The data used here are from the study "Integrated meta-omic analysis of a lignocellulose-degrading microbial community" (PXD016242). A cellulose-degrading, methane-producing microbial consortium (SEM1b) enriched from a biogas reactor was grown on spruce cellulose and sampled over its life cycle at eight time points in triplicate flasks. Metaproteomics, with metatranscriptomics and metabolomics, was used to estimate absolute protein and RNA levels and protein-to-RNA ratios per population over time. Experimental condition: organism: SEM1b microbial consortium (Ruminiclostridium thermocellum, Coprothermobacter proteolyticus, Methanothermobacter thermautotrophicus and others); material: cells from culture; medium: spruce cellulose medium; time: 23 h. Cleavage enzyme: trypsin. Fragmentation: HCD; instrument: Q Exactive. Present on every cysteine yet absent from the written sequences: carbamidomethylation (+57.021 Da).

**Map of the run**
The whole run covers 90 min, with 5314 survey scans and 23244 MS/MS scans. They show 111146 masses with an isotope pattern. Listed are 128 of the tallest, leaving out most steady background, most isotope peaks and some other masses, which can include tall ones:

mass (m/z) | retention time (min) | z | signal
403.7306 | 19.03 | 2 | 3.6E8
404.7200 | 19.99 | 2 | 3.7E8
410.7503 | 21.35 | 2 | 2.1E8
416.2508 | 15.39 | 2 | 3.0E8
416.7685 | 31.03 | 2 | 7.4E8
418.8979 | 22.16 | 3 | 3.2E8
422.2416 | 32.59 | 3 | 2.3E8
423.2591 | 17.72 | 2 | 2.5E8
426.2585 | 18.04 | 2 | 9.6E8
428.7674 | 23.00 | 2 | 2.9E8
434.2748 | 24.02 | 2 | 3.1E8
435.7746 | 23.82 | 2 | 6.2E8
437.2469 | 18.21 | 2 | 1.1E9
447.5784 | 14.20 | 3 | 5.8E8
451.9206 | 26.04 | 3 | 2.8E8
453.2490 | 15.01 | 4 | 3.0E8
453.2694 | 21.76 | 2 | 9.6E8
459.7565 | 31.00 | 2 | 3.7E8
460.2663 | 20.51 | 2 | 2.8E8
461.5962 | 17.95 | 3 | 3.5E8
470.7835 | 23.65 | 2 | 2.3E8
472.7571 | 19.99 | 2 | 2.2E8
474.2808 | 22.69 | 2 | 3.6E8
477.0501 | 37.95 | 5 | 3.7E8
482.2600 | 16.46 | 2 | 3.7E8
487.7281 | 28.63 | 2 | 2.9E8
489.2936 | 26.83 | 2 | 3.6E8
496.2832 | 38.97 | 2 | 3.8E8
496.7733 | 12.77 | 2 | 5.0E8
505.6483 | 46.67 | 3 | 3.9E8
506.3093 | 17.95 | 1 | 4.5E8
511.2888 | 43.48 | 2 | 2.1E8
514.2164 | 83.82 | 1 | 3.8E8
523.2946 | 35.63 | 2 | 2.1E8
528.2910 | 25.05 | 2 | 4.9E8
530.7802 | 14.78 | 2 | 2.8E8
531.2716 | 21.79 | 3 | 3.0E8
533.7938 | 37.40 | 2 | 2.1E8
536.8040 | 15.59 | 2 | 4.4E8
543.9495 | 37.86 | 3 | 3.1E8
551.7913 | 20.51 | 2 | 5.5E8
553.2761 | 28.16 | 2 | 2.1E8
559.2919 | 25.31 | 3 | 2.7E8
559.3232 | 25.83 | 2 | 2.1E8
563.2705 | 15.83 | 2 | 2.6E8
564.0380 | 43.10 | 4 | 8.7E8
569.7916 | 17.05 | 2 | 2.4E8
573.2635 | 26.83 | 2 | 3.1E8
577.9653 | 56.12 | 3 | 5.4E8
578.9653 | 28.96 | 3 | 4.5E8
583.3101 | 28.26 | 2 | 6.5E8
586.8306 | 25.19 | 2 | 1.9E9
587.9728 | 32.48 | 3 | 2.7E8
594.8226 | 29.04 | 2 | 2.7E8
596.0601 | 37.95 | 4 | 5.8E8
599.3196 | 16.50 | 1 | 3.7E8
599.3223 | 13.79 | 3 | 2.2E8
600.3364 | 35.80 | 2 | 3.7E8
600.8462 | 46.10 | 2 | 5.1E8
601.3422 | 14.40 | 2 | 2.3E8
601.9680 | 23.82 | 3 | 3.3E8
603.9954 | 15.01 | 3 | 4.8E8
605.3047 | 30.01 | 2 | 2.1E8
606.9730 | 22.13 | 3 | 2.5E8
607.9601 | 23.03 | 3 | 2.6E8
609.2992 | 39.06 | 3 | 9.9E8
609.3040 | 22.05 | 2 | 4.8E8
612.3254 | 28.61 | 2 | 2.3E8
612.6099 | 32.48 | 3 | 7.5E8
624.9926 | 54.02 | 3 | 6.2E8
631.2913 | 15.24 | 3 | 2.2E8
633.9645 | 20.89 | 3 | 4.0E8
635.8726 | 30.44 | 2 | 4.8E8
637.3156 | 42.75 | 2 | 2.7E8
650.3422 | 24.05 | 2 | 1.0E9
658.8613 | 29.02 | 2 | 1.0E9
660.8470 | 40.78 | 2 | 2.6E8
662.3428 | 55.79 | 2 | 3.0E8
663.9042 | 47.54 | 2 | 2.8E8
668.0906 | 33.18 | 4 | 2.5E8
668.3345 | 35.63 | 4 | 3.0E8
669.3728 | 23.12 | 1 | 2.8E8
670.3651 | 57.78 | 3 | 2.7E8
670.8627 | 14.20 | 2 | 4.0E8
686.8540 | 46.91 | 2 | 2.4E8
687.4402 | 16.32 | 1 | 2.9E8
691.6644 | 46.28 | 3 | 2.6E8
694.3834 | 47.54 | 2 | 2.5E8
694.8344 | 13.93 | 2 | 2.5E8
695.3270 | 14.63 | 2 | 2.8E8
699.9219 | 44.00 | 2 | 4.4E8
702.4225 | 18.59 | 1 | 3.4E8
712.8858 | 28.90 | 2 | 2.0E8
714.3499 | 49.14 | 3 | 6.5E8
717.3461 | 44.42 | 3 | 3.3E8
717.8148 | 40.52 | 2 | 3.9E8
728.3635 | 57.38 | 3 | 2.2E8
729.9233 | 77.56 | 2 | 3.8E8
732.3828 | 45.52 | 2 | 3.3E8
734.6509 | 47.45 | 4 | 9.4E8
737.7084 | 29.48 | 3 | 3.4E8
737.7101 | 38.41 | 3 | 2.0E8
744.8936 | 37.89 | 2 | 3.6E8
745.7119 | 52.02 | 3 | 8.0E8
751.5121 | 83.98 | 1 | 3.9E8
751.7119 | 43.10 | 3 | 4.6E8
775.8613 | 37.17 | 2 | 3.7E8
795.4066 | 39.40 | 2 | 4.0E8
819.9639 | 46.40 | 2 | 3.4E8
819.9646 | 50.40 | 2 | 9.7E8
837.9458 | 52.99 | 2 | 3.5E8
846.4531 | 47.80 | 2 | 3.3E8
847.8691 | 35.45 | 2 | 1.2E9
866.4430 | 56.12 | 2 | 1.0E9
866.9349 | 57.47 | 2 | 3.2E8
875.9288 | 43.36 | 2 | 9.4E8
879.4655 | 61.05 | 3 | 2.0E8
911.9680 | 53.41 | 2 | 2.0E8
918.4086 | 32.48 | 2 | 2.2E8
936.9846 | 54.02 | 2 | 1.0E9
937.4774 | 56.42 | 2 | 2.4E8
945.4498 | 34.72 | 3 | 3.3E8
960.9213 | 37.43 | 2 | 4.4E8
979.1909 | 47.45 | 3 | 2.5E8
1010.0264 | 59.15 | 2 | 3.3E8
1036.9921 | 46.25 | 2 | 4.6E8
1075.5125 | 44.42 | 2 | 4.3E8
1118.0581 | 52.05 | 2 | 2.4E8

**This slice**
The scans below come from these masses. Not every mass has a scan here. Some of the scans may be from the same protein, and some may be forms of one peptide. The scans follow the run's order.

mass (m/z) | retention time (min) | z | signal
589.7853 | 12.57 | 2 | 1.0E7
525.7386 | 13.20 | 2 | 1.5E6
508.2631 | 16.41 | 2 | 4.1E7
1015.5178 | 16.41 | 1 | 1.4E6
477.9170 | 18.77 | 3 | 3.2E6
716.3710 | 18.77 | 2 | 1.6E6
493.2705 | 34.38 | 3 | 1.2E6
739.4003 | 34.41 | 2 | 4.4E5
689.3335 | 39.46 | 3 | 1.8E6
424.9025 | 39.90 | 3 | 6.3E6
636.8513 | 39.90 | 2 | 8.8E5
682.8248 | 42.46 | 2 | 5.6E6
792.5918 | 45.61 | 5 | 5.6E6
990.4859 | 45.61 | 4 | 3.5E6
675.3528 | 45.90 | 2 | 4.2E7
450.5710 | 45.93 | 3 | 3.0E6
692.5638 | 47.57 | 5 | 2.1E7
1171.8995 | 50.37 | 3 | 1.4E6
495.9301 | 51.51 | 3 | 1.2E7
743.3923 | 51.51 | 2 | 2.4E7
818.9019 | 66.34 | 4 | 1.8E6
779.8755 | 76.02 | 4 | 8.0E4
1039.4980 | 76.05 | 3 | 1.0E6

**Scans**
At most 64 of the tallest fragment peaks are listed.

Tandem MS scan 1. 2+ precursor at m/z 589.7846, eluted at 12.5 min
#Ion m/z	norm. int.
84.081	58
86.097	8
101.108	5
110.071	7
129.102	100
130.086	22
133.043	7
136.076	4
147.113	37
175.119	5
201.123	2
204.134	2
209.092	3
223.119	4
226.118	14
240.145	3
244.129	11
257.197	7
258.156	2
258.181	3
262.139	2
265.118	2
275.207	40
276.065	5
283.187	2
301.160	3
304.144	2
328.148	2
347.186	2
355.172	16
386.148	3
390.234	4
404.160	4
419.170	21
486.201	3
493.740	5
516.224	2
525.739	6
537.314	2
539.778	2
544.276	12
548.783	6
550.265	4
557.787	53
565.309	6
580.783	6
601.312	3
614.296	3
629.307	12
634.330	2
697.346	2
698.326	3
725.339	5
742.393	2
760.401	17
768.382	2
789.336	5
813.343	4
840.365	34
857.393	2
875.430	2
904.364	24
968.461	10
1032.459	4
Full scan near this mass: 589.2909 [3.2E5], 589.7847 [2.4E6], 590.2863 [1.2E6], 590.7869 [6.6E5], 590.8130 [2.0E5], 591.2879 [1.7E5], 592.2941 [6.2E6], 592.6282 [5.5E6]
Interpreted peaks: 147.113 [y(1) +K], 275.207 [y(2) +K], 390.234 [y(3) +D], 550.265 [y(4) +C], 760.401 [y(6) +PL], 875.430 [y(7) +D], 304.144 [b(2) +M[Oxidation]R], 419.170 [b(3) +D], 516.224 [b(4) +P], 629.307 [b(5) +L], 789.336 [b(6) +C], 904.364 [b(7) +D], 1032.459 [b(8) +K], 129.102 [y(1)-H2O], 130.086 [y(1)-NH3], 257.197 [y(2)-H2O], 258.181 [y(2)-NH3], 742.393 [y(6)-H2O], 240.145 [b(2)-CH4SO], 355.172 [b(3)-CH4SO], 565.309 [b(5)-CH4SO], 725.339 [b(6)-CH4SO], 840.365 [b(7)-CH4SO], 968.461 [b(8)-CH4SO], 601.312 [a(5)], 557.787 [precursor-CH4SO 2+], 580.783 [precursor-H2O 2+], 404.160 [internal-CDK], 486.201 [internal-DPLC], 614.296 [internal-PLCDK], 84.081 [Imm-K-NH3], 86.097 [Imm-L/I], 101.108 [Imm-K], 133.043 [Imm-C(cam)]
Proposed sequence: M[Oxidation]RDPLCDKK (prob. 0.90)
Protein: DUF1911 domain-containing protein (Cthe_2826, A3DJ96, Acetivibrio thermocellus)

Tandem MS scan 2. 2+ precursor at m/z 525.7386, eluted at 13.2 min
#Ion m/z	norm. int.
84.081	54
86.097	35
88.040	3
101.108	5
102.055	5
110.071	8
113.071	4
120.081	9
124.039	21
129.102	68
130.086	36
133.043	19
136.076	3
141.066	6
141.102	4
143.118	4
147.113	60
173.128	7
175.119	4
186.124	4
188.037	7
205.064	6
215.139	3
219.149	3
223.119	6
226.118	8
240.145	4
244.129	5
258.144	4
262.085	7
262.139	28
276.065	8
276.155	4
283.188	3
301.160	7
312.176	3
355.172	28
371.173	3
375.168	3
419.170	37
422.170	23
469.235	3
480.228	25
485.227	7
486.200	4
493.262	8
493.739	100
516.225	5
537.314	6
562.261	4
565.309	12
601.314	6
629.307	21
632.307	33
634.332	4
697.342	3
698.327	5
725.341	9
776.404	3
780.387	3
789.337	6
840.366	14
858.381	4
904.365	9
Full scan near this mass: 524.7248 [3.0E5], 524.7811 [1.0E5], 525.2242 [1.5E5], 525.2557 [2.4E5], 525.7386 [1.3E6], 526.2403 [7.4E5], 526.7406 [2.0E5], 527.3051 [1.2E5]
Against scan 1, the neutral mass is about 128.09 Da lighter. Recurring here: scan 1's b(3), b(4), b(5), b(6), b(7) and y(1). Moved by the same mass: that scan's y(3) to 262.139 (y(2) here), y(4) to 422.170 (y(3) here), y(6) to 632.307 (y(5) here).
Interpreted peaks: 147.113 [y(1) +K], 262.139 [y(2) +D], 422.170 [y(3) +C], 632.307 [y(5) +PL], 419.170 [b(3) +M[Oxidation]RD], 516.225 [b(4) +P], 629.307 [b(5) +L], 789.337 [b(6) +C], 904.365 [b(7) +D], 129.102 [y(1)-H2O], 130.086 [y(1)-NH3], 244.129 [y(2)-H2O], 240.145 [b(2)-CH4SO], 355.172 [b(3)-CH4SO], 565.309 [b(5)-CH4SO], 725.341 [b(6)-CH4SO], 840.366 [b(7)-CH4SO], 601.314 [a(5)], 493.739 [precursor-CH4SO 2+], 371.173 [internal-PLC], 486.200 [internal-DPLC], 84.081 [Imm-K-NH3], 86.097 [Imm-L/I], 88.040 [Imm-D], 101.108 [Imm-K], 133.043 [Imm-C(cam)]
Proposed sequence: M[Oxidation]RDPLCDK (prob. 0.99)
Protein: DUF1911 domain-containing protein (Cthe_2826, A3DJ96, Acetivibrio thermocellus)

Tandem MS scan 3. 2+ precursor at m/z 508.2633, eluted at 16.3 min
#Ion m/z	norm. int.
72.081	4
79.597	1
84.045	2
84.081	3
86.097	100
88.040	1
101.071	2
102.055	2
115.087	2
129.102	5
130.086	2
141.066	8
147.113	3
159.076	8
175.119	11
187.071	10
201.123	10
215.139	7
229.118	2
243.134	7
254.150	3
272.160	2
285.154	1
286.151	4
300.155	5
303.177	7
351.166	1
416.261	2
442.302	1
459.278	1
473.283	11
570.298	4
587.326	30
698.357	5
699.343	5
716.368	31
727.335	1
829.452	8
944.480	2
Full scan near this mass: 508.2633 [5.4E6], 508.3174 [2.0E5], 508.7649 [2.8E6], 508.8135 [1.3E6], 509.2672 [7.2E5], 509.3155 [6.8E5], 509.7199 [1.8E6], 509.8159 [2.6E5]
Interpreted peaks: 175.119 [y(1) +R], 303.177 [y(2) +Q], 416.261 [y(3) +I], 473.283 [y(4) +G], 587.326 [y(5) +N], 716.368 [y(6) +E], 829.452 [y(7) +I], 944.480 [y(8) +D], 187.071 [b(2) +AD], 300.155 [b(3) +I], 286.151 [y(2)-NH3], 570.298 [y(5)-NH3], 698.357 [y(6)-H2O], 699.343 [y(6)-NH3], 159.076 [a(2)], 272.160 [a(3)], 201.123 [internal-DI-CO], 215.139 [internal-IE-CO], 229.118 [internal-DI], 243.134 [internal-IE], 285.154 [internal-NGI], 84.045 [Imm-E-H2O], 86.097 [Imm-L/I], 88.040 [Imm-D], 101.071 [Imm-Q], 102.055 [Imm-E]
Proposed sequence: ADIENGIQR (prob. 0.99)
Protein: DUF1911 domain-containing protein (Cthe_2826, A3DJ96, Acetivibrio thermocellus)

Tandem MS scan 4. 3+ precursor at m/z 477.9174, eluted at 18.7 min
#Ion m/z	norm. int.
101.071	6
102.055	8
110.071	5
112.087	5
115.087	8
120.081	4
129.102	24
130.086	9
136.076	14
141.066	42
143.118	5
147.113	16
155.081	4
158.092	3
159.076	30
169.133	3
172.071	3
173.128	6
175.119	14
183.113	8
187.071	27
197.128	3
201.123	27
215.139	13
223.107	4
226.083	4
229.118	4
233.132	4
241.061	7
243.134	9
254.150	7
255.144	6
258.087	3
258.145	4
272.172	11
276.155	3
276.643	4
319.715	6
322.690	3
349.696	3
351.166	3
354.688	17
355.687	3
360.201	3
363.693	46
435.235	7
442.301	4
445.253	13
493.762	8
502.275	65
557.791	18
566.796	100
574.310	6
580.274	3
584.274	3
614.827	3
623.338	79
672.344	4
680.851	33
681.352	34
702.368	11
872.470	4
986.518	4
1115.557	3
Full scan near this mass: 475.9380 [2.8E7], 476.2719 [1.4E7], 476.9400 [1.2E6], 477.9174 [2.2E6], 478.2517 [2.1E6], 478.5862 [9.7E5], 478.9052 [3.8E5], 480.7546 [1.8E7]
Interpreted peaks: 175.119 [y(1) +R], 272.172 [y(2) +P], 435.235 [y(3) +Y], 360.201 [y(5) 2+ +QR], 445.253 [y(7) 2+ +GI], 502.275 [y(8) 2+ +N], 566.796 [y(9) 2+ +E], 623.338 [y(10) 2+ +I], 680.851 [y(11) 2+ +D], 187.071 [b(2) +AD], 158.092 [y(1)-NH3], 255.144 [y(2)-NH3], 574.310 [y(4)-NH3], 702.368 [y(5)-NH3], 872.470 [y(7)-NH3], 986.518 [y(8)-NH3], 493.762 [y(8)-NH3 2+], 1115.557 [y(9)-NH3], 557.791 [y(9)-H2O 2+], 614.827 [y(10)-NH3 2+], 672.344 [y(11)-NH3 2+], 159.076 [a(2)], 172.071 [internal-NG], 201.123 [internal-DI-CO], 215.139 [internal-IE-CO], 229.118 [internal-DI], 243.134 [internal-IE], 101.071 [Imm-Q], 102.055 [Imm-E], 112.087 [Imm-R-NH3], 136.076 [Imm-Y], 681.352 [y(11) 2+ 13C]
Proposed sequence: ADIENGIQRYPR (prob. 0.99)
Protein: DUF1911 domain-containing protein (Cthe_2826, A3DJ96, Acetivibrio thermocellus)

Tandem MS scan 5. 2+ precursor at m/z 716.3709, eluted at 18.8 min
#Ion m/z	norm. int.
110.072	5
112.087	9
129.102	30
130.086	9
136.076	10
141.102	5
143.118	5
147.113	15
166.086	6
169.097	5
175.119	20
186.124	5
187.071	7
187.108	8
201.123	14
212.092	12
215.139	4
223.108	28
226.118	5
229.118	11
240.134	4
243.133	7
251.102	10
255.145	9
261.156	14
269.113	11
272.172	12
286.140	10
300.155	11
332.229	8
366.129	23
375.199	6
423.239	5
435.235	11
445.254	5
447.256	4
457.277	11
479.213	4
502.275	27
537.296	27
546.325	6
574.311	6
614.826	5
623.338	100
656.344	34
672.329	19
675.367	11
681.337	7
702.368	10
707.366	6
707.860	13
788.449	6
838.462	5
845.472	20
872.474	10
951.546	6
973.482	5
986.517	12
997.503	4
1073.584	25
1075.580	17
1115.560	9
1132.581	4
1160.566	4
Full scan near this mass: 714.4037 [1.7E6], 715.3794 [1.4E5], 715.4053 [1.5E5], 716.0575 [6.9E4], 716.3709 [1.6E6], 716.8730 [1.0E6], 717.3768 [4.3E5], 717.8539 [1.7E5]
The same neutral mass as scan 4, in a different charge state and at about the same time. Recurring here: that scan's b(2), y(1), y(2), y(3), y(7) 2+, y(8) 2+ and y(10) 2+.
Interpreted peaks: 175.119 [y(1) +R], 272.172 [y(2) +P], 435.235 [y(3) +Y], 445.254 [y(7) 2+], 502.275 [y(8) 2+ +N], 1132.581 [y(9) +E], 623.338 [y(10) 2+ +I], 187.071 [b(2) +AD], 300.155 [b(3) +I], 997.503 [b(9)], 1160.566 [b(10) +Y], 255.145 [y(2)-NH3], 574.311 [y(4)-NH3], 702.368 [y(5)-NH3], 872.474 [y(7)-NH3], 986.517 [y(8)-NH3], 1115.560 [y(9)-NH3], 614.826 [y(10)-NH3 2+], 707.366 [precursor-H2O 2+], 707.860 [precursor-NH3 2+], 201.123 [internal-DI-CO], 215.139 [internal-IE-CO], 229.118 [internal-DI], 243.133 [internal-IE], 112.087 [Imm-R-NH3], 136.076 [Imm-Y]
Proposed sequence: ADIENGIQRYPR (prob. 0.99)
Protein: DUF1911 domain-containing protein (Cthe_2826, A3DJ96, Acetivibrio thermocellus)

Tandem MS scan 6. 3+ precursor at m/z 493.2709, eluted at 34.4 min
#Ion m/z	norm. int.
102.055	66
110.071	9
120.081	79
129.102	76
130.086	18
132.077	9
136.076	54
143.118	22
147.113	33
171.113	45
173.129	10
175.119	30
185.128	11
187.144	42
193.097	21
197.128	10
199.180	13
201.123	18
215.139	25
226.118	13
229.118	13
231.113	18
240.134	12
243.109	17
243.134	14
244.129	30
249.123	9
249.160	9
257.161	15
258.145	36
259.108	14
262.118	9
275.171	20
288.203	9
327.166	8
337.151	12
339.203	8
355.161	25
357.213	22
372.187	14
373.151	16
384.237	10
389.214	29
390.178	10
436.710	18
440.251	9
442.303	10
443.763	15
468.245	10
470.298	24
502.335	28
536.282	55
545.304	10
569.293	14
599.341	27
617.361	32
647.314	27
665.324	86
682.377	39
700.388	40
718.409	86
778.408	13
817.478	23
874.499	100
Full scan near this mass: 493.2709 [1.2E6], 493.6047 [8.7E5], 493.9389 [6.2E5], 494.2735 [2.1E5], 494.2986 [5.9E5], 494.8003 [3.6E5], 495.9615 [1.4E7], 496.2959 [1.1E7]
Interpreted peaks: 147.113 [y(1) +K], 275.171 [y(2) +Q], 389.214 [y(3) +N], 536.282 [y(4) +F], 665.324 [y(5) +E], 778.408 [y(6) +I], 244.129 [b(2) +KD], 357.213 [b(3) +L], 470.298 [b(4) +I], 599.341 [b(5) +E], 700.388 [b(6) +T], 129.102 [y(1)-H2O], 130.086 [y(1)-NH3], 257.161 [y(2)-H2O], 258.145 [y(2)-NH3], 372.187 [y(3)-NH3], 647.314 [y(5)-H2O], 226.118 [b(2)-H2O], 339.203 [b(3)-H2O], 682.377 [b(6)-H2O], 442.303 [a(4)], 390.178 [internal-FNQ], 102.055 [Imm-E], 120.081 [Imm-F]
Proposed sequence: KDLIETIEFNQK (prob. 0.99)
Protein: DUF1911 domain-containing protein (Cthe_2826, A3DJ96, Acetivibrio thermocellus)

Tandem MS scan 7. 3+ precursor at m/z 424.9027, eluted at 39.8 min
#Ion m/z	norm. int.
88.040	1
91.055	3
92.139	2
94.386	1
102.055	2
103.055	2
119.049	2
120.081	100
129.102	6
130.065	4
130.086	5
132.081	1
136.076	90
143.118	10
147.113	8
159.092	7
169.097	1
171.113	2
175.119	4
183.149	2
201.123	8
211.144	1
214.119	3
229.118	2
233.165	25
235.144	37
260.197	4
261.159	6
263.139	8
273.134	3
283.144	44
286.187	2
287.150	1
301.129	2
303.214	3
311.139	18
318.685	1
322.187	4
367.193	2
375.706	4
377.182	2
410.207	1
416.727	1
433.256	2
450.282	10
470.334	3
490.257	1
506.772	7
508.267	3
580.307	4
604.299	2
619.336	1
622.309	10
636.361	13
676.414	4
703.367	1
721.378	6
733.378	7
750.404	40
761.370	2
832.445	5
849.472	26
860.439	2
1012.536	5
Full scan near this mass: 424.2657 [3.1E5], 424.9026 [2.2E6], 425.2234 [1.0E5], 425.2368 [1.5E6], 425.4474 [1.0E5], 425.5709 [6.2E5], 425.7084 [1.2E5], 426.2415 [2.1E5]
Interpreted peaks: 147.113 [y(1) +K], 303.214 [y(2) +R], 450.282 [y(3) +F], 636.361 [y(4) +W], 318.685 [y(4) 2+], 750.404 [y(5) +N], 375.706 [y(5) 2+], 849.472 [y(6) +V], 1012.536 [y(7) +Y], 506.772 [y(7) 2+], 580.307 [y(8) 2+ +F], 261.159 [b(2) +IF], 129.102 [y(1)-H2O], 130.086 [y(1)-NH3], 286.187 [y(2)-NH3], 433.256 [y(3)-NH3], 619.336 [y(4)-NH3], 733.378 [y(5)-NH3], 367.193 [y(5)-NH3 2+], 832.445 [y(6)-NH3], 416.727 [y(6)-NH3 2+], 233.165 [a(2)], 214.119 [internal-VN], 235.144 [internal-YV-CO], 263.139 [internal-YV], 273.134 [internal-NW-CO], 283.144 [internal-FY-CO], 301.129 [internal-NW], 311.139 [internal-FY], 377.182 [internal-YVN], 410.207 [internal-FYV], 490.257 [internal-WFR], 604.299 [internal-NWFR], 120.081 [Imm-F], 136.076 [Imm-Y], 159.092 [Imm-W]
Proposed sequence: IFYVNWFRK (prob. 0.99)
Protein: Phosphoenolpyruvate carboxykinase [GTP] (pckG, A3DJE3, Acetivibrio thermocellus)

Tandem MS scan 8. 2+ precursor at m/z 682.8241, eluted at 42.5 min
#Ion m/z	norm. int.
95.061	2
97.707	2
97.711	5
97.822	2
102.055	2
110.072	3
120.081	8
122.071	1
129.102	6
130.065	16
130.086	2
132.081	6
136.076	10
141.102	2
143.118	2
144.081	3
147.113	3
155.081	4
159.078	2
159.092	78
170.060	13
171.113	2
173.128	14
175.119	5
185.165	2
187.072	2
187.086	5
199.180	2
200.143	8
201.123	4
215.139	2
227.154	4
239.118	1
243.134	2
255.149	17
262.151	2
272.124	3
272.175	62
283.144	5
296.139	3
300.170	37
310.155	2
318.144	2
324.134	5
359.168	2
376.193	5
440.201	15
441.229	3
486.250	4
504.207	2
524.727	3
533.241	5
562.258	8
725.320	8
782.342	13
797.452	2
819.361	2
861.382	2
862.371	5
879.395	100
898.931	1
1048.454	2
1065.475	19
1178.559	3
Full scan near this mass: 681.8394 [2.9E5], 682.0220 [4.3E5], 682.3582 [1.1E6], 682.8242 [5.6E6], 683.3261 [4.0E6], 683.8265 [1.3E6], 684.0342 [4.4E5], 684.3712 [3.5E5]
Interpreted peaks: 175.119 [y(1) +R], 262.151 [y(2) +S], 376.193 [y(3) +N], 562.258 [y(5) +GE], 725.320 [y(6) +Y], 782.342 [y(7) +G], 879.395 [y(8) +P], 440.201 [y(8) 2+], 1065.475 [y(9) +W], 533.241 [y(9) 2+], 1178.559 [y(10) +L], 300.170 [b(2) +WL], 486.250 [b(3) +W], 359.168 [y(3)-NH3], 861.382 [y(8)-H2O], 862.371 [y(8)-NH3], 1048.454 [y(9)-NH3], 524.727 [y(9)-NH3 2+], 272.175 [a(2)], 155.081 [internal-PG], 159.078 [internal-GE-CO], 187.072 [internal-GE], 318.144 [internal-PGY], 504.207 [internal-PGYGE], 102.055 [Imm-E], 136.076 [Imm-Y], 159.092 [Imm-W]
Proposed sequence: WLWPGYGENSR (prob. 0.99)
Protein: Phosphoenolpyruvate carboxykinase [GTP] (pckG, A3DJE3, Acetivibrio thermocellus)

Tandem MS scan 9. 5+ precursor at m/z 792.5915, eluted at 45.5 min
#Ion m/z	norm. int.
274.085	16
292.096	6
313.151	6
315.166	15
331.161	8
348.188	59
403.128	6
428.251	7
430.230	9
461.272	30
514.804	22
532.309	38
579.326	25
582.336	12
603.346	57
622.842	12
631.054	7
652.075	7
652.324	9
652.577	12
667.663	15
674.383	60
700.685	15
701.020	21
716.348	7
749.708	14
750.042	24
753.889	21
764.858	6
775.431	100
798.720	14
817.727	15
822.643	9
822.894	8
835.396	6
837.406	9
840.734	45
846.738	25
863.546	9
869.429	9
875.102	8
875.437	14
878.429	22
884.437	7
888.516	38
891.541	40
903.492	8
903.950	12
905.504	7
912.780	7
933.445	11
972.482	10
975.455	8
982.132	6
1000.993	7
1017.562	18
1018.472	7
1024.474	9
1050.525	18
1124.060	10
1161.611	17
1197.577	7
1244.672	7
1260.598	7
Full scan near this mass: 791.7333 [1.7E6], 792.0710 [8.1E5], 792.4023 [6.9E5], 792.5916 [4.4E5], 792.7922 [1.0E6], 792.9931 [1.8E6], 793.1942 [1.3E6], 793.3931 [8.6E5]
Interpreted peaks: 348.188 [y(3) +SNK], 461.272 [y(4) +I], 532.309 [y(5) +A], 603.346 [y(6) +A], 674.383 [y(7) +A], 775.431 [y(8) +T], 888.516 [y(9) +I], 1017.562 [y(10) +E], 1161.611 [y(12) +GS], 582.336 [b(5)], 891.541 [b(8) +PLV], 514.804 [b(9) 2+ +H], 579.326 [b(10) 2+ +E], 1244.672 [b(11) +S], 622.842 [b(11) 2+], 753.889 [b(13) 2+ +FD], 903.950 [b(15) 2+ +WN], 972.482 [b(16) 2+ +H], 1000.993 [b(17) 2+ +G], 667.663 [b(17) 3+], 1050.525 [b(18) 2+ +V], 700.685 [b(18) 3+], 1124.060 [b(19) 2+ +F], 749.708 [b(19) 3+], 1197.577 [b(20) 2+ +M[Oxidation]], 798.720 [b(20) 3+], 817.727 [b(21) 3+ +G], 846.738 [b(22) 3+ +S], 884.437 [b(23) 3+ +I], 933.445 [b(24) 3+ +M[Oxidation]], 1024.474 [b(27) 3+ +GSE], 331.161 [y(3)-NH3], 1260.598 [b(22)-H2O 2+], 863.546 [a(8)], 274.085 [internal-M[Oxidation]GS-H2O], 292.096 [internal-M[Oxidation]GS], 313.151 [internal-PNT], 315.166 [internal-ISN], 701.020 [b(18) 3+ 13C], 750.042 [b(19) 3+ 13C]
Proposed sequence: RPNTIPLVHESFDWNHGVFM[Oxidation]GSIM[Oxidation]GSEITAAAISNK (prob. 0.99)
Protein: Phosphoenolpyruvate carboxykinase [GTP] (pckG, A3DJE3, Acetivibrio thermocellus)

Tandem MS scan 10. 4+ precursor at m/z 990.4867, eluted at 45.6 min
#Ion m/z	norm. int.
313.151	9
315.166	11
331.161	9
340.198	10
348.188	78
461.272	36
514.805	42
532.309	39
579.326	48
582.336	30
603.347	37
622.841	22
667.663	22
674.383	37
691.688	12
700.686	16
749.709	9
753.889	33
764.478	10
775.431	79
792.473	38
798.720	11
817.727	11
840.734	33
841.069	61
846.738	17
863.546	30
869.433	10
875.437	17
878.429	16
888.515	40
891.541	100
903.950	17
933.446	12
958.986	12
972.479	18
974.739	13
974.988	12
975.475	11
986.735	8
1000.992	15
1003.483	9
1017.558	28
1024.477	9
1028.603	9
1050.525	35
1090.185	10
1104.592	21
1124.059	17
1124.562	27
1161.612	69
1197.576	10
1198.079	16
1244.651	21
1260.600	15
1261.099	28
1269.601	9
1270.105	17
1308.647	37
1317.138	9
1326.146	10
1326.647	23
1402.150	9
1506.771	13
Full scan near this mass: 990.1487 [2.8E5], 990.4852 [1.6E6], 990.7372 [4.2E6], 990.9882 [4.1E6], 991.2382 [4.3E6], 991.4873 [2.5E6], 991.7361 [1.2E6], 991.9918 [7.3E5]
The same neutral mass as scan 9, in a different charge state and at about the same time. Recurring here: that scan's y(4), y(5), y(6), y(7), y(8), y(9), y(10) and y(12).
Interpreted peaks: 348.188 [y(3) +SNK], 461.272 [y(4) +I], 532.309 [y(5) +A], 603.347 [y(6) +A], 674.383 [y(7) +A], 775.431 [y(8) +T], 888.515 [y(9) +I], 1017.558 [y(10) +E], 1104.592 [y(11) +S], 1161.612 [y(12) +G], 1308.647 [y(13) +M[Oxidation]], 582.336 [b(5)], 340.198 [b(6) 2+ +P], 792.473 [b(7) +L], 891.541 [b(8) +V], 1028.603 [b(9) +H], 514.805 [b(9) 2+], 579.326 [b(10) 2+ +E], 622.841 [b(11) 2+ +S], 1506.771 [b(13) +FD], 753.889 [b(13) 2+], 903.950 [b(15) 2+ +WN], 972.479 [b(16) 2+ +H], 1000.992 [b(17) 2+ +G], 667.663 [b(17) 3+], 1050.525 [b(18) 2+ +V], 700.686 [b(18) 3+], 1124.059 [b(19) 2+ +F], 749.709 [b(19) 3+], 1197.576 [b(20) 2+ +M[Oxidation]], 798.720 [b(20) 3+], 817.727 [b(21) 3+ +G], 1269.601 [b(22) 2+ +S], 846.738 [b(22) 3+], 1326.146 [b(23) 2+ +I], 933.446 [b(24) 3+ +M[Oxidation]], 1024.477 [b(27) 3+ +GSE], 331.161 [y(3)-NH3], 1244.651 [y(13)-CH4SO], 1260.600 [b(22)-H2O 2+], 1261.099 [b(22)-NH3 2+], 1317.138 [b(23)-H2O 2+], 764.478 [a(7)], 863.546 [a(8)], 313.151 [internal-PNT], 315.166 [internal-ISN], 1124.562 [b(19) 2+ 13C], 1198.079 [b(20) 2+ 13C], 1270.105 [b(22) 2+ 13C], 1326.647 [b(23) 2+ 13C]
Proposed sequence: RPNTIPLVHESFDWNHGVFM[Oxidation]GSIM[Oxidation]GSEITAAAISNK (prob. 0.99)
Protein: Phosphoenolpyruvate carboxykinase [GTP] (pckG, A3DJE3, Acetivibrio thermocellus)

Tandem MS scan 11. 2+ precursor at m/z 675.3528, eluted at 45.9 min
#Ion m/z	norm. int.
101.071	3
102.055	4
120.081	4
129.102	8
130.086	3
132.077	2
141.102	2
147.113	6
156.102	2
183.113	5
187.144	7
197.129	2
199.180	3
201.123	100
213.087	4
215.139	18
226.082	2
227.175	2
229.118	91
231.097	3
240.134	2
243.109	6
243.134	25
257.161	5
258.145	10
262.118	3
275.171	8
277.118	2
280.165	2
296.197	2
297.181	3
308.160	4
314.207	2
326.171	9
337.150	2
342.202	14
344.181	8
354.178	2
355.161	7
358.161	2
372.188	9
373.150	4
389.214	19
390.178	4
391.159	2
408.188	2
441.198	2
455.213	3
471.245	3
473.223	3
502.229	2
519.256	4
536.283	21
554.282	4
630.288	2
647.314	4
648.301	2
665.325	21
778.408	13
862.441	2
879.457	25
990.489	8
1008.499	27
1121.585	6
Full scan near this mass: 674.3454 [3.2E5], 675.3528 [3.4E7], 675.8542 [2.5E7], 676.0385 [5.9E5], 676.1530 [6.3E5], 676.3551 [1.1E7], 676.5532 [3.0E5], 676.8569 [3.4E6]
Against scan 6, this peptide measures about 128.10 Da lighter. Shared peaks include scan 6's y(1), y(2), y(3), y(4), y(5) and y(6). Shifted by that mass: scan 6's b(3) to 229.118 (b(2) here), b(4) to 342.202 (b(3) here), b(5) to 471.245 (b(4) here).
Interpreted peaks: 147.113 [y(1) +K], 275.171 [y(2) +Q], 389.214 [y(3) +N], 536.283 [y(4) +F], 665.325 [y(5) +E], 778.408 [y(6) +I], 879.457 [y(7) +T], 1008.499 [y(8) +E], 1121.585 [y(9) +I], 229.118 [b(2) +DL], 342.202 [b(3) +I], 471.245 [b(4) +E], 129.102 [y(1)-H2O], 130.086 [y(1)-NH3], 257.161 [y(2)-H2O], 258.145 [y(2)-NH3], 372.188 [y(3)-NH3], 519.256 [y(4)-NH3], 647.314 [y(5)-H2O], 648.301 [y(5)-NH3], 990.489 [y(8)-H2O], 554.282 [b(5)-H2O], 201.123 [a(2)], 314.207 [a(3)], 187.144 [internal-TI-CO], 197.129 [internal-TI-H2O], 199.180 [internal-LI-CO], 213.087 [internal-ET-H2O], 215.139 [internal-TI], 227.175 [internal-LI], 231.097 [internal-ET], 243.109 [internal-NQ], 243.134 [internal-IE], 262.118 [internal-FN], 277.118 [internal-EF], 326.171 [internal-IET-H2O], 344.181 [internal-IET], 373.150 [internal-EFN-H2O], 390.178 [internal-FNQ], 391.159 [internal-EFN], 473.223 [internal-ETIE], 101.071 [Imm-Q], 102.055 [Imm-E], 120.081 [Imm-F]
Proposed sequence: DLIETIEFNQK (prob. 0.99)
Protein: DUF1911 domain-containing protein (Cthe_2826, A3DJ96, Acetivibrio thermocellus)

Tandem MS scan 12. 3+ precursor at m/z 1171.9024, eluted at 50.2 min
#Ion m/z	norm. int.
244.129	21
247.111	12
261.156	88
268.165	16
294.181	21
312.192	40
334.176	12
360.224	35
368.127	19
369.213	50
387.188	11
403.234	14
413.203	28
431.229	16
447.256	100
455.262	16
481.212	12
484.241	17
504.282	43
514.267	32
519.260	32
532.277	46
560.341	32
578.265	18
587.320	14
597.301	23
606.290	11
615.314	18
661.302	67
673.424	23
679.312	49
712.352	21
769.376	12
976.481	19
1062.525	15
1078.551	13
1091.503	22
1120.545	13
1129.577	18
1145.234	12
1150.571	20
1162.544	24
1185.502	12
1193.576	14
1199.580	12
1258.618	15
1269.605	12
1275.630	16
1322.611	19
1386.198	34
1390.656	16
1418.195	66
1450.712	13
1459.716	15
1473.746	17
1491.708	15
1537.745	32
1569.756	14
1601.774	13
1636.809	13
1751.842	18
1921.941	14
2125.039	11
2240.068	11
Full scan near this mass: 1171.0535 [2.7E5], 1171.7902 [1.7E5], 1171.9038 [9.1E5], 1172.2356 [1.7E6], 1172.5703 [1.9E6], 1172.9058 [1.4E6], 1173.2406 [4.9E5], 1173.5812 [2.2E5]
Interpreted peaks: 261.156 [y(2) +NK], 360.224 [y(3) +V], 447.256 [y(4) +S], 560.341 [y(5) +L], 673.424 [y(6) +L], 1078.551 [y(9) +M[Oxidation]EE], 1193.576 [y(10) +D], 1322.611 [y(11) +E], 1450.712 [y(12) +K], 1537.745 [y(13) +S], 769.376 [y(13) 2+], 1636.809 [y(14) +V], 1751.842 [y(15) +D], 1921.941 [y(17) +GL], 1062.525 [y(19) 2+ +TT], 1269.605 [y(23) 2+], 1418.195 [y(26) 2+ +PTV], 312.192 [b(3) +TPI], 369.213 [b(4) +G], 532.277 [b(5) +Y], 679.312 [b(6) +M[Oxidation]], 976.481 [b(9) +PTV], 1091.503 [b(10) +D], 1162.544 [b(11) +A], 1275.630 [b(12) +I], 1390.656 [b(13) +D], 1491.708 [b(14) +T], 244.129 [y(2)-NH3], 1129.577 [y(10)-CH4SO], 1258.618 [y(11)-CH4SO], 1473.746 [y(13)-CH4SO], 1386.198 [y(26)-CH4SO 2+], 294.181 [b(3)-H2O], 514.267 [b(5)-H2O], 615.314 [b(6)-CH4SO], 661.302 [b(6)-H2O], 504.282 [a(5)], 1150.571 [precursor-CH4SO 3+], 268.165 [internal-PIG], 334.176 [internal-IGY], 368.127 [internal-GYM[Oxidation]], 387.188 [internal-TVDA], 413.203 [internal-PTVD], 431.229 [internal-PIGY], 481.212 [internal-IGYM[Oxidation]], 484.241 [internal-PTVDA], 578.265 [internal-PIGYM[Oxidation]]
Proposed sequence: TPIGYM[Oxidation]PTVDAIDTTGLDVSKEDM[Oxidation]EELLSVNK (prob. 0.95)
Protein: Phosphoenolpyruvate carboxykinase [GTP] (pckG, A3DJE3, Acetivibrio thermocellus)

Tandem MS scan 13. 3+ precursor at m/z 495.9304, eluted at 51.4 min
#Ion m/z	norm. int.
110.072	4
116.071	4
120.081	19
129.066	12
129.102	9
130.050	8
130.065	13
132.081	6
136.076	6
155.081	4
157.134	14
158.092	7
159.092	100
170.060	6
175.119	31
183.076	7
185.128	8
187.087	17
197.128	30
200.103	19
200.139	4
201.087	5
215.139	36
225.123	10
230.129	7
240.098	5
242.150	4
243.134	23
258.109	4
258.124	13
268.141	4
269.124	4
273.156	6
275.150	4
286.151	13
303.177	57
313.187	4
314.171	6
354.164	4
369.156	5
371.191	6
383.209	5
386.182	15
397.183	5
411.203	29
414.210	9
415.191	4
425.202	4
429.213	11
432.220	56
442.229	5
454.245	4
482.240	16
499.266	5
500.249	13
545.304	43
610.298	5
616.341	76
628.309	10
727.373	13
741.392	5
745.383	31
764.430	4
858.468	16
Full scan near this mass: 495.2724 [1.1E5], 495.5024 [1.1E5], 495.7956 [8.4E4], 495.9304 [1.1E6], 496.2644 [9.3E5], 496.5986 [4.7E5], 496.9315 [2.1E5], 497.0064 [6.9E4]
Interpreted peaks: 175.119 [y(1) +R], 303.177 [y(2) +Q], 432.220 [y(3) +E], 545.304 [y(4) +L], 273.156 [y(4) 2+], 616.341 [y(5) +A], 745.383 [y(6) +E], 858.468 [y(7) +L], 243.134 [b(2) +EL], 429.213 [b(3) +W], 500.249 [b(4) +A], 628.309 [b(5) +Q], 741.392 [b(6) +L], 158.092 [y(1)-NH3], 286.151 [y(2)-NH3], 414.210 [y(3)-H2O], 415.191 [y(3)-NH3], 727.373 [y(6)-H2O], 225.123 [b(2)-H2O], 411.203 [b(3)-H2O], 482.240 [b(4)-H2O], 610.298 [b(5)-H2O], 215.139 [a(2)], 157.134 [internal-AL-CO], 183.076 [internal-EA-H2O], 185.128 [internal-AL], 200.103 [internal-AQ], 201.087 [internal-EA], 230.129 [internal-WA-CO], 240.098 [internal-EQ-H2O], 242.150 [internal-QL], 258.109 [internal-EQ], 258.124 [internal-WA], 313.187 [internal-AQL], 314.171 [internal-LEA], 371.191 [internal-QLE], 386.182 [internal-WAQ], 442.229 [internal-AQLE], 499.266 [internal-LWAQ], 159.092 [Imm-W]
Proposed sequence: ELWAQLEALEQR (prob. 0.99)
Protein: Phosphoenolpyruvate carboxykinase [GTP] (pckG, A3DJE3, Acetivibrio thermocellus)

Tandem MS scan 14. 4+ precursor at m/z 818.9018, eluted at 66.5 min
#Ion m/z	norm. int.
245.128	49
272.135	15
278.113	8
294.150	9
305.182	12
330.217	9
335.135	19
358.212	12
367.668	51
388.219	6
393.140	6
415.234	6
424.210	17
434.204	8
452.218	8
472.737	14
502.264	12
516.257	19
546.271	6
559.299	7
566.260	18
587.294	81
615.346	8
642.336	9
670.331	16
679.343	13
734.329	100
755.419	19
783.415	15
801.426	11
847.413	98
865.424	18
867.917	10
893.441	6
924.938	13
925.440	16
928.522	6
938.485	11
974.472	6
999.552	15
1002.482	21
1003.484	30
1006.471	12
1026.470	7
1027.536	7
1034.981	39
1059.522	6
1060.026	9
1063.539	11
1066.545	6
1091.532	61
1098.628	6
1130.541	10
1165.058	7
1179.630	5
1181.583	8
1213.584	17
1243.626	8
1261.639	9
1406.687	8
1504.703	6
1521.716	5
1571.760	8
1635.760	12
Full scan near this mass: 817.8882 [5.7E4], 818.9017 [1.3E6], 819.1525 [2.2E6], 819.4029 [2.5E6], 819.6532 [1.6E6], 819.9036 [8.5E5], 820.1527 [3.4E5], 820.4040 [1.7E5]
Interpreted peaks: 305.182 [y(3) +GTK], 452.218 [y(4) +M[Oxidation]], 566.260 [y(5) +N], 679.343 [y(6) +L], 865.424 [y(7) +W], 1002.482 [y(8) +H], 1130.541 [y(9) +Q], 1243.626 [y(10) +L], 1406.687 [y(11) +Y], 1521.716 [y(12) +D], 1635.760 [y(13) +N], 867.917 [y(14) 2+ +V], 924.938 [y(15) 2+ +N], 1006.471 [y(16) 2+ +Y], 1034.981 [y(17) 2+ +G], 1165.058 [y(19) 2+ +FI], 1213.584 [y(20) 2+ +P], 272.135 [b(2) +RD], 516.257 [b(4) +PF], 587.294 [b(5) +A], 294.150 [b(5) 2+], 734.329 [b(6) +M[Oxidation]], 367.668 [b(6) 2+], 847.413 [b(7) +L], 424.210 [b(7) 2+], 472.737 [b(8) 2+ +P], 1091.532 [b(9) +F], 546.271 [b(9) 2+], 1261.639 [b(11) +IG], 388.219 [y(4)-CH4SO], 434.204 [y(4)-H2O], 502.264 [y(5)-CH4SO], 615.346 [y(6)-CH4SO], 801.426 [y(7)-CH4SO], 938.485 [y(8)-CH4SO], 1066.545 [y(9)-CH4SO], 1179.630 [y(10)-CH4SO], 1571.760 [y(13)-CH4SO], 974.472 [y(16)-CH4SO 2+], 1026.470 [y(17)-NH3 2+], 1181.583 [y(20)-CH4SO 2+], 670.331 [b(6)-CH4SO], 783.415 [b(7)-CH4SO], 1027.536 [b(9)-CH4SO], 925.440 [b(16)-NH3 2+], 559.299 [a(5)], 1063.539 [a(9)], 245.128 [internal-PF], 278.113 [internal-YN], 335.135 [internal-GYN], 358.212 [internal-LPF], 393.140 [internal-NDY], 415.234 [internal-PFIG]
Proposed sequence: RDPFAM[Oxidation]LPFIGYNVNDYLQHWLNM[Oxidation]GTK (prob. 0.99)
Protein: Phosphoenolpyruvate carboxykinase [GTP] (pckG, A3DJE3, Acetivibrio thermocellus)

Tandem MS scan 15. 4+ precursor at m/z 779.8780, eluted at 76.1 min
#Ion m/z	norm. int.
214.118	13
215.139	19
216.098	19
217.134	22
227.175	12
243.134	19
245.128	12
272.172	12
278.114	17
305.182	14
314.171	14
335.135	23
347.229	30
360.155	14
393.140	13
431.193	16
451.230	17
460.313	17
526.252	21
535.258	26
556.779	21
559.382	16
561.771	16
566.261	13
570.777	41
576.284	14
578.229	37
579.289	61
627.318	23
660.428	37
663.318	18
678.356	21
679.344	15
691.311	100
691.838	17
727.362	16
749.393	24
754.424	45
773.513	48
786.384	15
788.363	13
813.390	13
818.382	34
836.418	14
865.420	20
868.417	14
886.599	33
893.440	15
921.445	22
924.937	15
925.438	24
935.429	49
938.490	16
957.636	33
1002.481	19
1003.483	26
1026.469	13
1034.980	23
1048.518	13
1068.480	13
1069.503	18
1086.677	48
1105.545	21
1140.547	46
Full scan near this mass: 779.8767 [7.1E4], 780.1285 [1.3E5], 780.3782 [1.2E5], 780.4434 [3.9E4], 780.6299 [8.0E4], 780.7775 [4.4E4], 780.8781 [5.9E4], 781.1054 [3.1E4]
Against scan 14, the neutral mass is about 156.10 Da lighter. Shared peaks include that scan's y(3), y(5), y(6), y(7), y(8), y(15) 2+ and y(17) 2+. Shifted by that mass: scan 14's b(4) to 360.155 (b(3) here), b(5) to 431.193 (b(4) here), b(6) to 578.229 (b(5) here), b(7) to 691.311 (b(6) here), b(9) to 935.429 (b(8) here).
Interpreted peaks: 305.182 [y(3) +GTK], 566.261 [y(5) +NM[Oxidation]], 679.344 [y(6) +L], 865.420 [y(7) +W], 1002.481 [y(8) +H], 818.382 [y(13) 2+], 924.937 [y(15) 2+ +NV], 1034.980 [y(17) 2+ +GY], 360.155 [b(3) +DPF], 431.193 [b(4) +A], 578.229 [b(5) +M[Oxidation]], 691.311 [b(6) +L], 788.363 [b(7) +P], 935.429 [b(8) +F], 1048.518 [b(9) +I], 1105.545 [b(10) +G], 938.490 [y(8)-CH4SO], 786.384 [y(13)-CH4SO 2+], 1026.469 [y(17)-NH3 2+], 627.318 [b(6)-CH4SO], 663.318 [a(6)], 335.135 [internal-GYN], 393.140 [internal-NDY], 576.284 [internal-PFAM[Oxidation]L], 925.438 [y(15) 2+ 13C]
Proposed sequence: DPFAM[Oxidation]LPFIGYNVNDYLQHWLNM[Oxidation]GTK (prob. 0.99)
Protein: Phosphoenolpyruvate carboxykinase [GTP] (pckG, A3DJE3, Acetivibrio thermocellus)

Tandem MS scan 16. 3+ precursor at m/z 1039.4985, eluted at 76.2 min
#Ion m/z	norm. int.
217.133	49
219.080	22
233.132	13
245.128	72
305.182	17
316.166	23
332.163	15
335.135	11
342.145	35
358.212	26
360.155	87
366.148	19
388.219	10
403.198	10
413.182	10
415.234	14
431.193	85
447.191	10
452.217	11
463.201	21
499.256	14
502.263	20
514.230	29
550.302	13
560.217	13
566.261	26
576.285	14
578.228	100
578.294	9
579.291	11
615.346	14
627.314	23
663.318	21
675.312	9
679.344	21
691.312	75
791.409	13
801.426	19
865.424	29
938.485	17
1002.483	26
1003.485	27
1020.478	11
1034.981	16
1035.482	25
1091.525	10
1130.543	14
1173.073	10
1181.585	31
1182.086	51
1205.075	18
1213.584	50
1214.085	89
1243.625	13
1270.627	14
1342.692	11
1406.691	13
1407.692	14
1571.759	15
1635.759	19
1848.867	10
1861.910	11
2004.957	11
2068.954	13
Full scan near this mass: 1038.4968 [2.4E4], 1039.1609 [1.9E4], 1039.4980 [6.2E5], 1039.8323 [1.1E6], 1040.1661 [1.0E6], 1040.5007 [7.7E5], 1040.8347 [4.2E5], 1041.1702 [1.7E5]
The same neutral mass as scan 15, in a different charge state and at about the same time. Shared peaks include that scan's b(5), b(6), y(3), y(5), y(6), y(7), y(8) and y(17) 2+.
Interpreted peaks: 305.182 [y(3) +GTK], 452.217 [y(4) +M[Oxidation]], 566.261 [y(5) +N], 679.344 [y(6) +L], 865.424 [y(7) +W], 1002.483 [y(8) +H], 1130.543 [y(9) +Q], 1243.625 [y(10) +L], 1406.691 [y(11) +Y], 1635.759 [y(13) +ND], 1848.867 [y(15) +NV], 2068.954 [y(17) +GY], 1034.981 [y(17) 2+], 1091.525 [y(18) 2+ +I], 1213.584 [y(20) 2+ +PF], 360.155 [b(3) +DPF], 431.193 [b(4) +A], 578.228 [b(5) +M[Oxidation]], 691.312 [b(6) +L], 388.219 [y(4)-CH4SO], 502.263 [y(5)-CH4SO], 615.346 [y(6)-CH4SO], 801.426 [y(7)-CH4SO], 938.485 [y(8)-CH4SO], 1342.692 [y(11)-CH4SO], 1571.759 [y(13)-CH4SO], 2004.957 [y(17)-CH4SO], 1181.585 [y(20)-CH4SO 2+], 1205.075 [y(20)-NH3 2+], 342.145 [b(3)-H2O], 413.182 [b(4)-H2O], 514.230 [b(5)-CH4SO], 560.217 [b(5)-H2O], 627.314 [b(6)-CH4SO], 332.163 [a(3)], 403.198 [a(4)], 663.318 [a(6)], 217.133 [internal-PF-CO], 219.080 [internal-AM[Oxidation]], 245.128 [internal-PF], 316.166 [internal-PFA], 335.135 [internal-GYN], 358.212 [internal-LPF], 366.148 [internal-FAM[Oxidation]], 415.234 [internal-PFIG], 463.201 [internal-PFAM[Oxidation]], 576.285 [internal-PFAM[Oxidation]L], 578.294 [internal-PFIGY], 1003.485 [y(8) 13C], 1035.482 [y(17) 2+ 13C], 1182.086 [y(20)-CH4SO 2+ 13C], 1214.085 [y(20) 2+ 13C], 1407.692 [y(11) 13C]
Proposed sequence: DPFAM[Oxidation]LPFIGYNVNDYLQHWLNM[Oxidation]GTK (prob. 0.99)
Protein: Phosphoenolpyruvate carboxykinase [GTP] (pckG, A3DJE3, Acetivibrio thermocellus)

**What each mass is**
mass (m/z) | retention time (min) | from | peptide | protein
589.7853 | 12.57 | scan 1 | M[Oxidation]RDPLCDKK | DUF1911 domain-containing protein (A3DJ96)
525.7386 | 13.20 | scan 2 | M[Oxidation]RDPLCDK | DUF1911 domain-containing protein (A3DJ96)
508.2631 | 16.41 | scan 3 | ADIENGIQR | DUF1911 domain-containing protein (A3DJ96)
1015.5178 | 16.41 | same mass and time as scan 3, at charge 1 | ADIENGIQR | DUF1911 domain-containing protein (A3DJ96)
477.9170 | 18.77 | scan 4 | ADIENGIQRYPR | DUF1911 domain-containing protein (A3DJ96)
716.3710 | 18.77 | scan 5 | ADIENGIQRYPR | DUF1911 domain-containing protein (A3DJ96)
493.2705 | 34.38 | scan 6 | KDLIETIEFNQK | DUF1911 domain-containing protein (A3DJ96)
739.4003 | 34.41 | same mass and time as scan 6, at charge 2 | KDLIETIEFNQK | DUF1911 domain-containing protein (A3DJ96)
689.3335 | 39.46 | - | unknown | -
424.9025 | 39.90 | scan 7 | IFYVNWFRK | pckG
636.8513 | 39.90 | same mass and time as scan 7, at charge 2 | IFYVNWFRK | pckG
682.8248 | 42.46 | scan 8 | WLWPGYGENSR | pckG
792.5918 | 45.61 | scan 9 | RPNTIPLVHESFDWNHGVFM[Oxidation]GSIM[Oxidation]GSEITAAAISNK | pckG
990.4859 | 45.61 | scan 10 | RPNTIPLVHESFDWNHGVFM[Oxidation]GSIM[Oxidation]GSEITAAAISNK | pckG
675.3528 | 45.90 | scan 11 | DLIETIEFNQK | DUF1911 domain-containing protein (A3DJ96)
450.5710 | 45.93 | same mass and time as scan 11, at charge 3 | DLIETIEFNQK | DUF1911 domain-containing protein (A3DJ96)
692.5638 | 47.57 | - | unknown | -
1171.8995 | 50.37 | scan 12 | TPIGYM[Oxidation]PTVDAIDTTGLDVSKEDM[Oxidation]EELLSVNK | pckG
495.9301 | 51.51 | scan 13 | ELWAQLEALEQR | pckG
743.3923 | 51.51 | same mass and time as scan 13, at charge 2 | ELWAQLEALEQR | pckG
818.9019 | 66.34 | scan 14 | RDPFAM[Oxidation]LPFIGYNVNDYLQHWLNM[Oxidation]GTK | pckG
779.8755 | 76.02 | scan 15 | DPFAM[Oxidation]LPFIGYNVNDYLQHWLNM[Oxidation]GTK | pckG
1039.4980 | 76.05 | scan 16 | DPFAM[Oxidation]LPFIGYNVNDYLQHWLNM[Oxidation]GTK | pckG

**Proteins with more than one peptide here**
- Scans 1, 2, 3, 4, 5, 6 and 11: 6 peptides of DUF1911 domain-containing protein (Cthe_2826, A3DJ96, Acetivibrio thermocellus). These scans cover residues 1-20 and 34-45 of its 412 residues.
- Scans 7, 8, 9, 10, 12, 13, 14, 15 and 16: 7 peptides of Phosphoenolpyruvate carboxykinase [GTP] (pckG, A3DJE3, Acetivibrio thermocellus). These scans cover residues 415-450, 456-482, 491-499, 505-515, 533-564 and 588-599 of its 605 residues.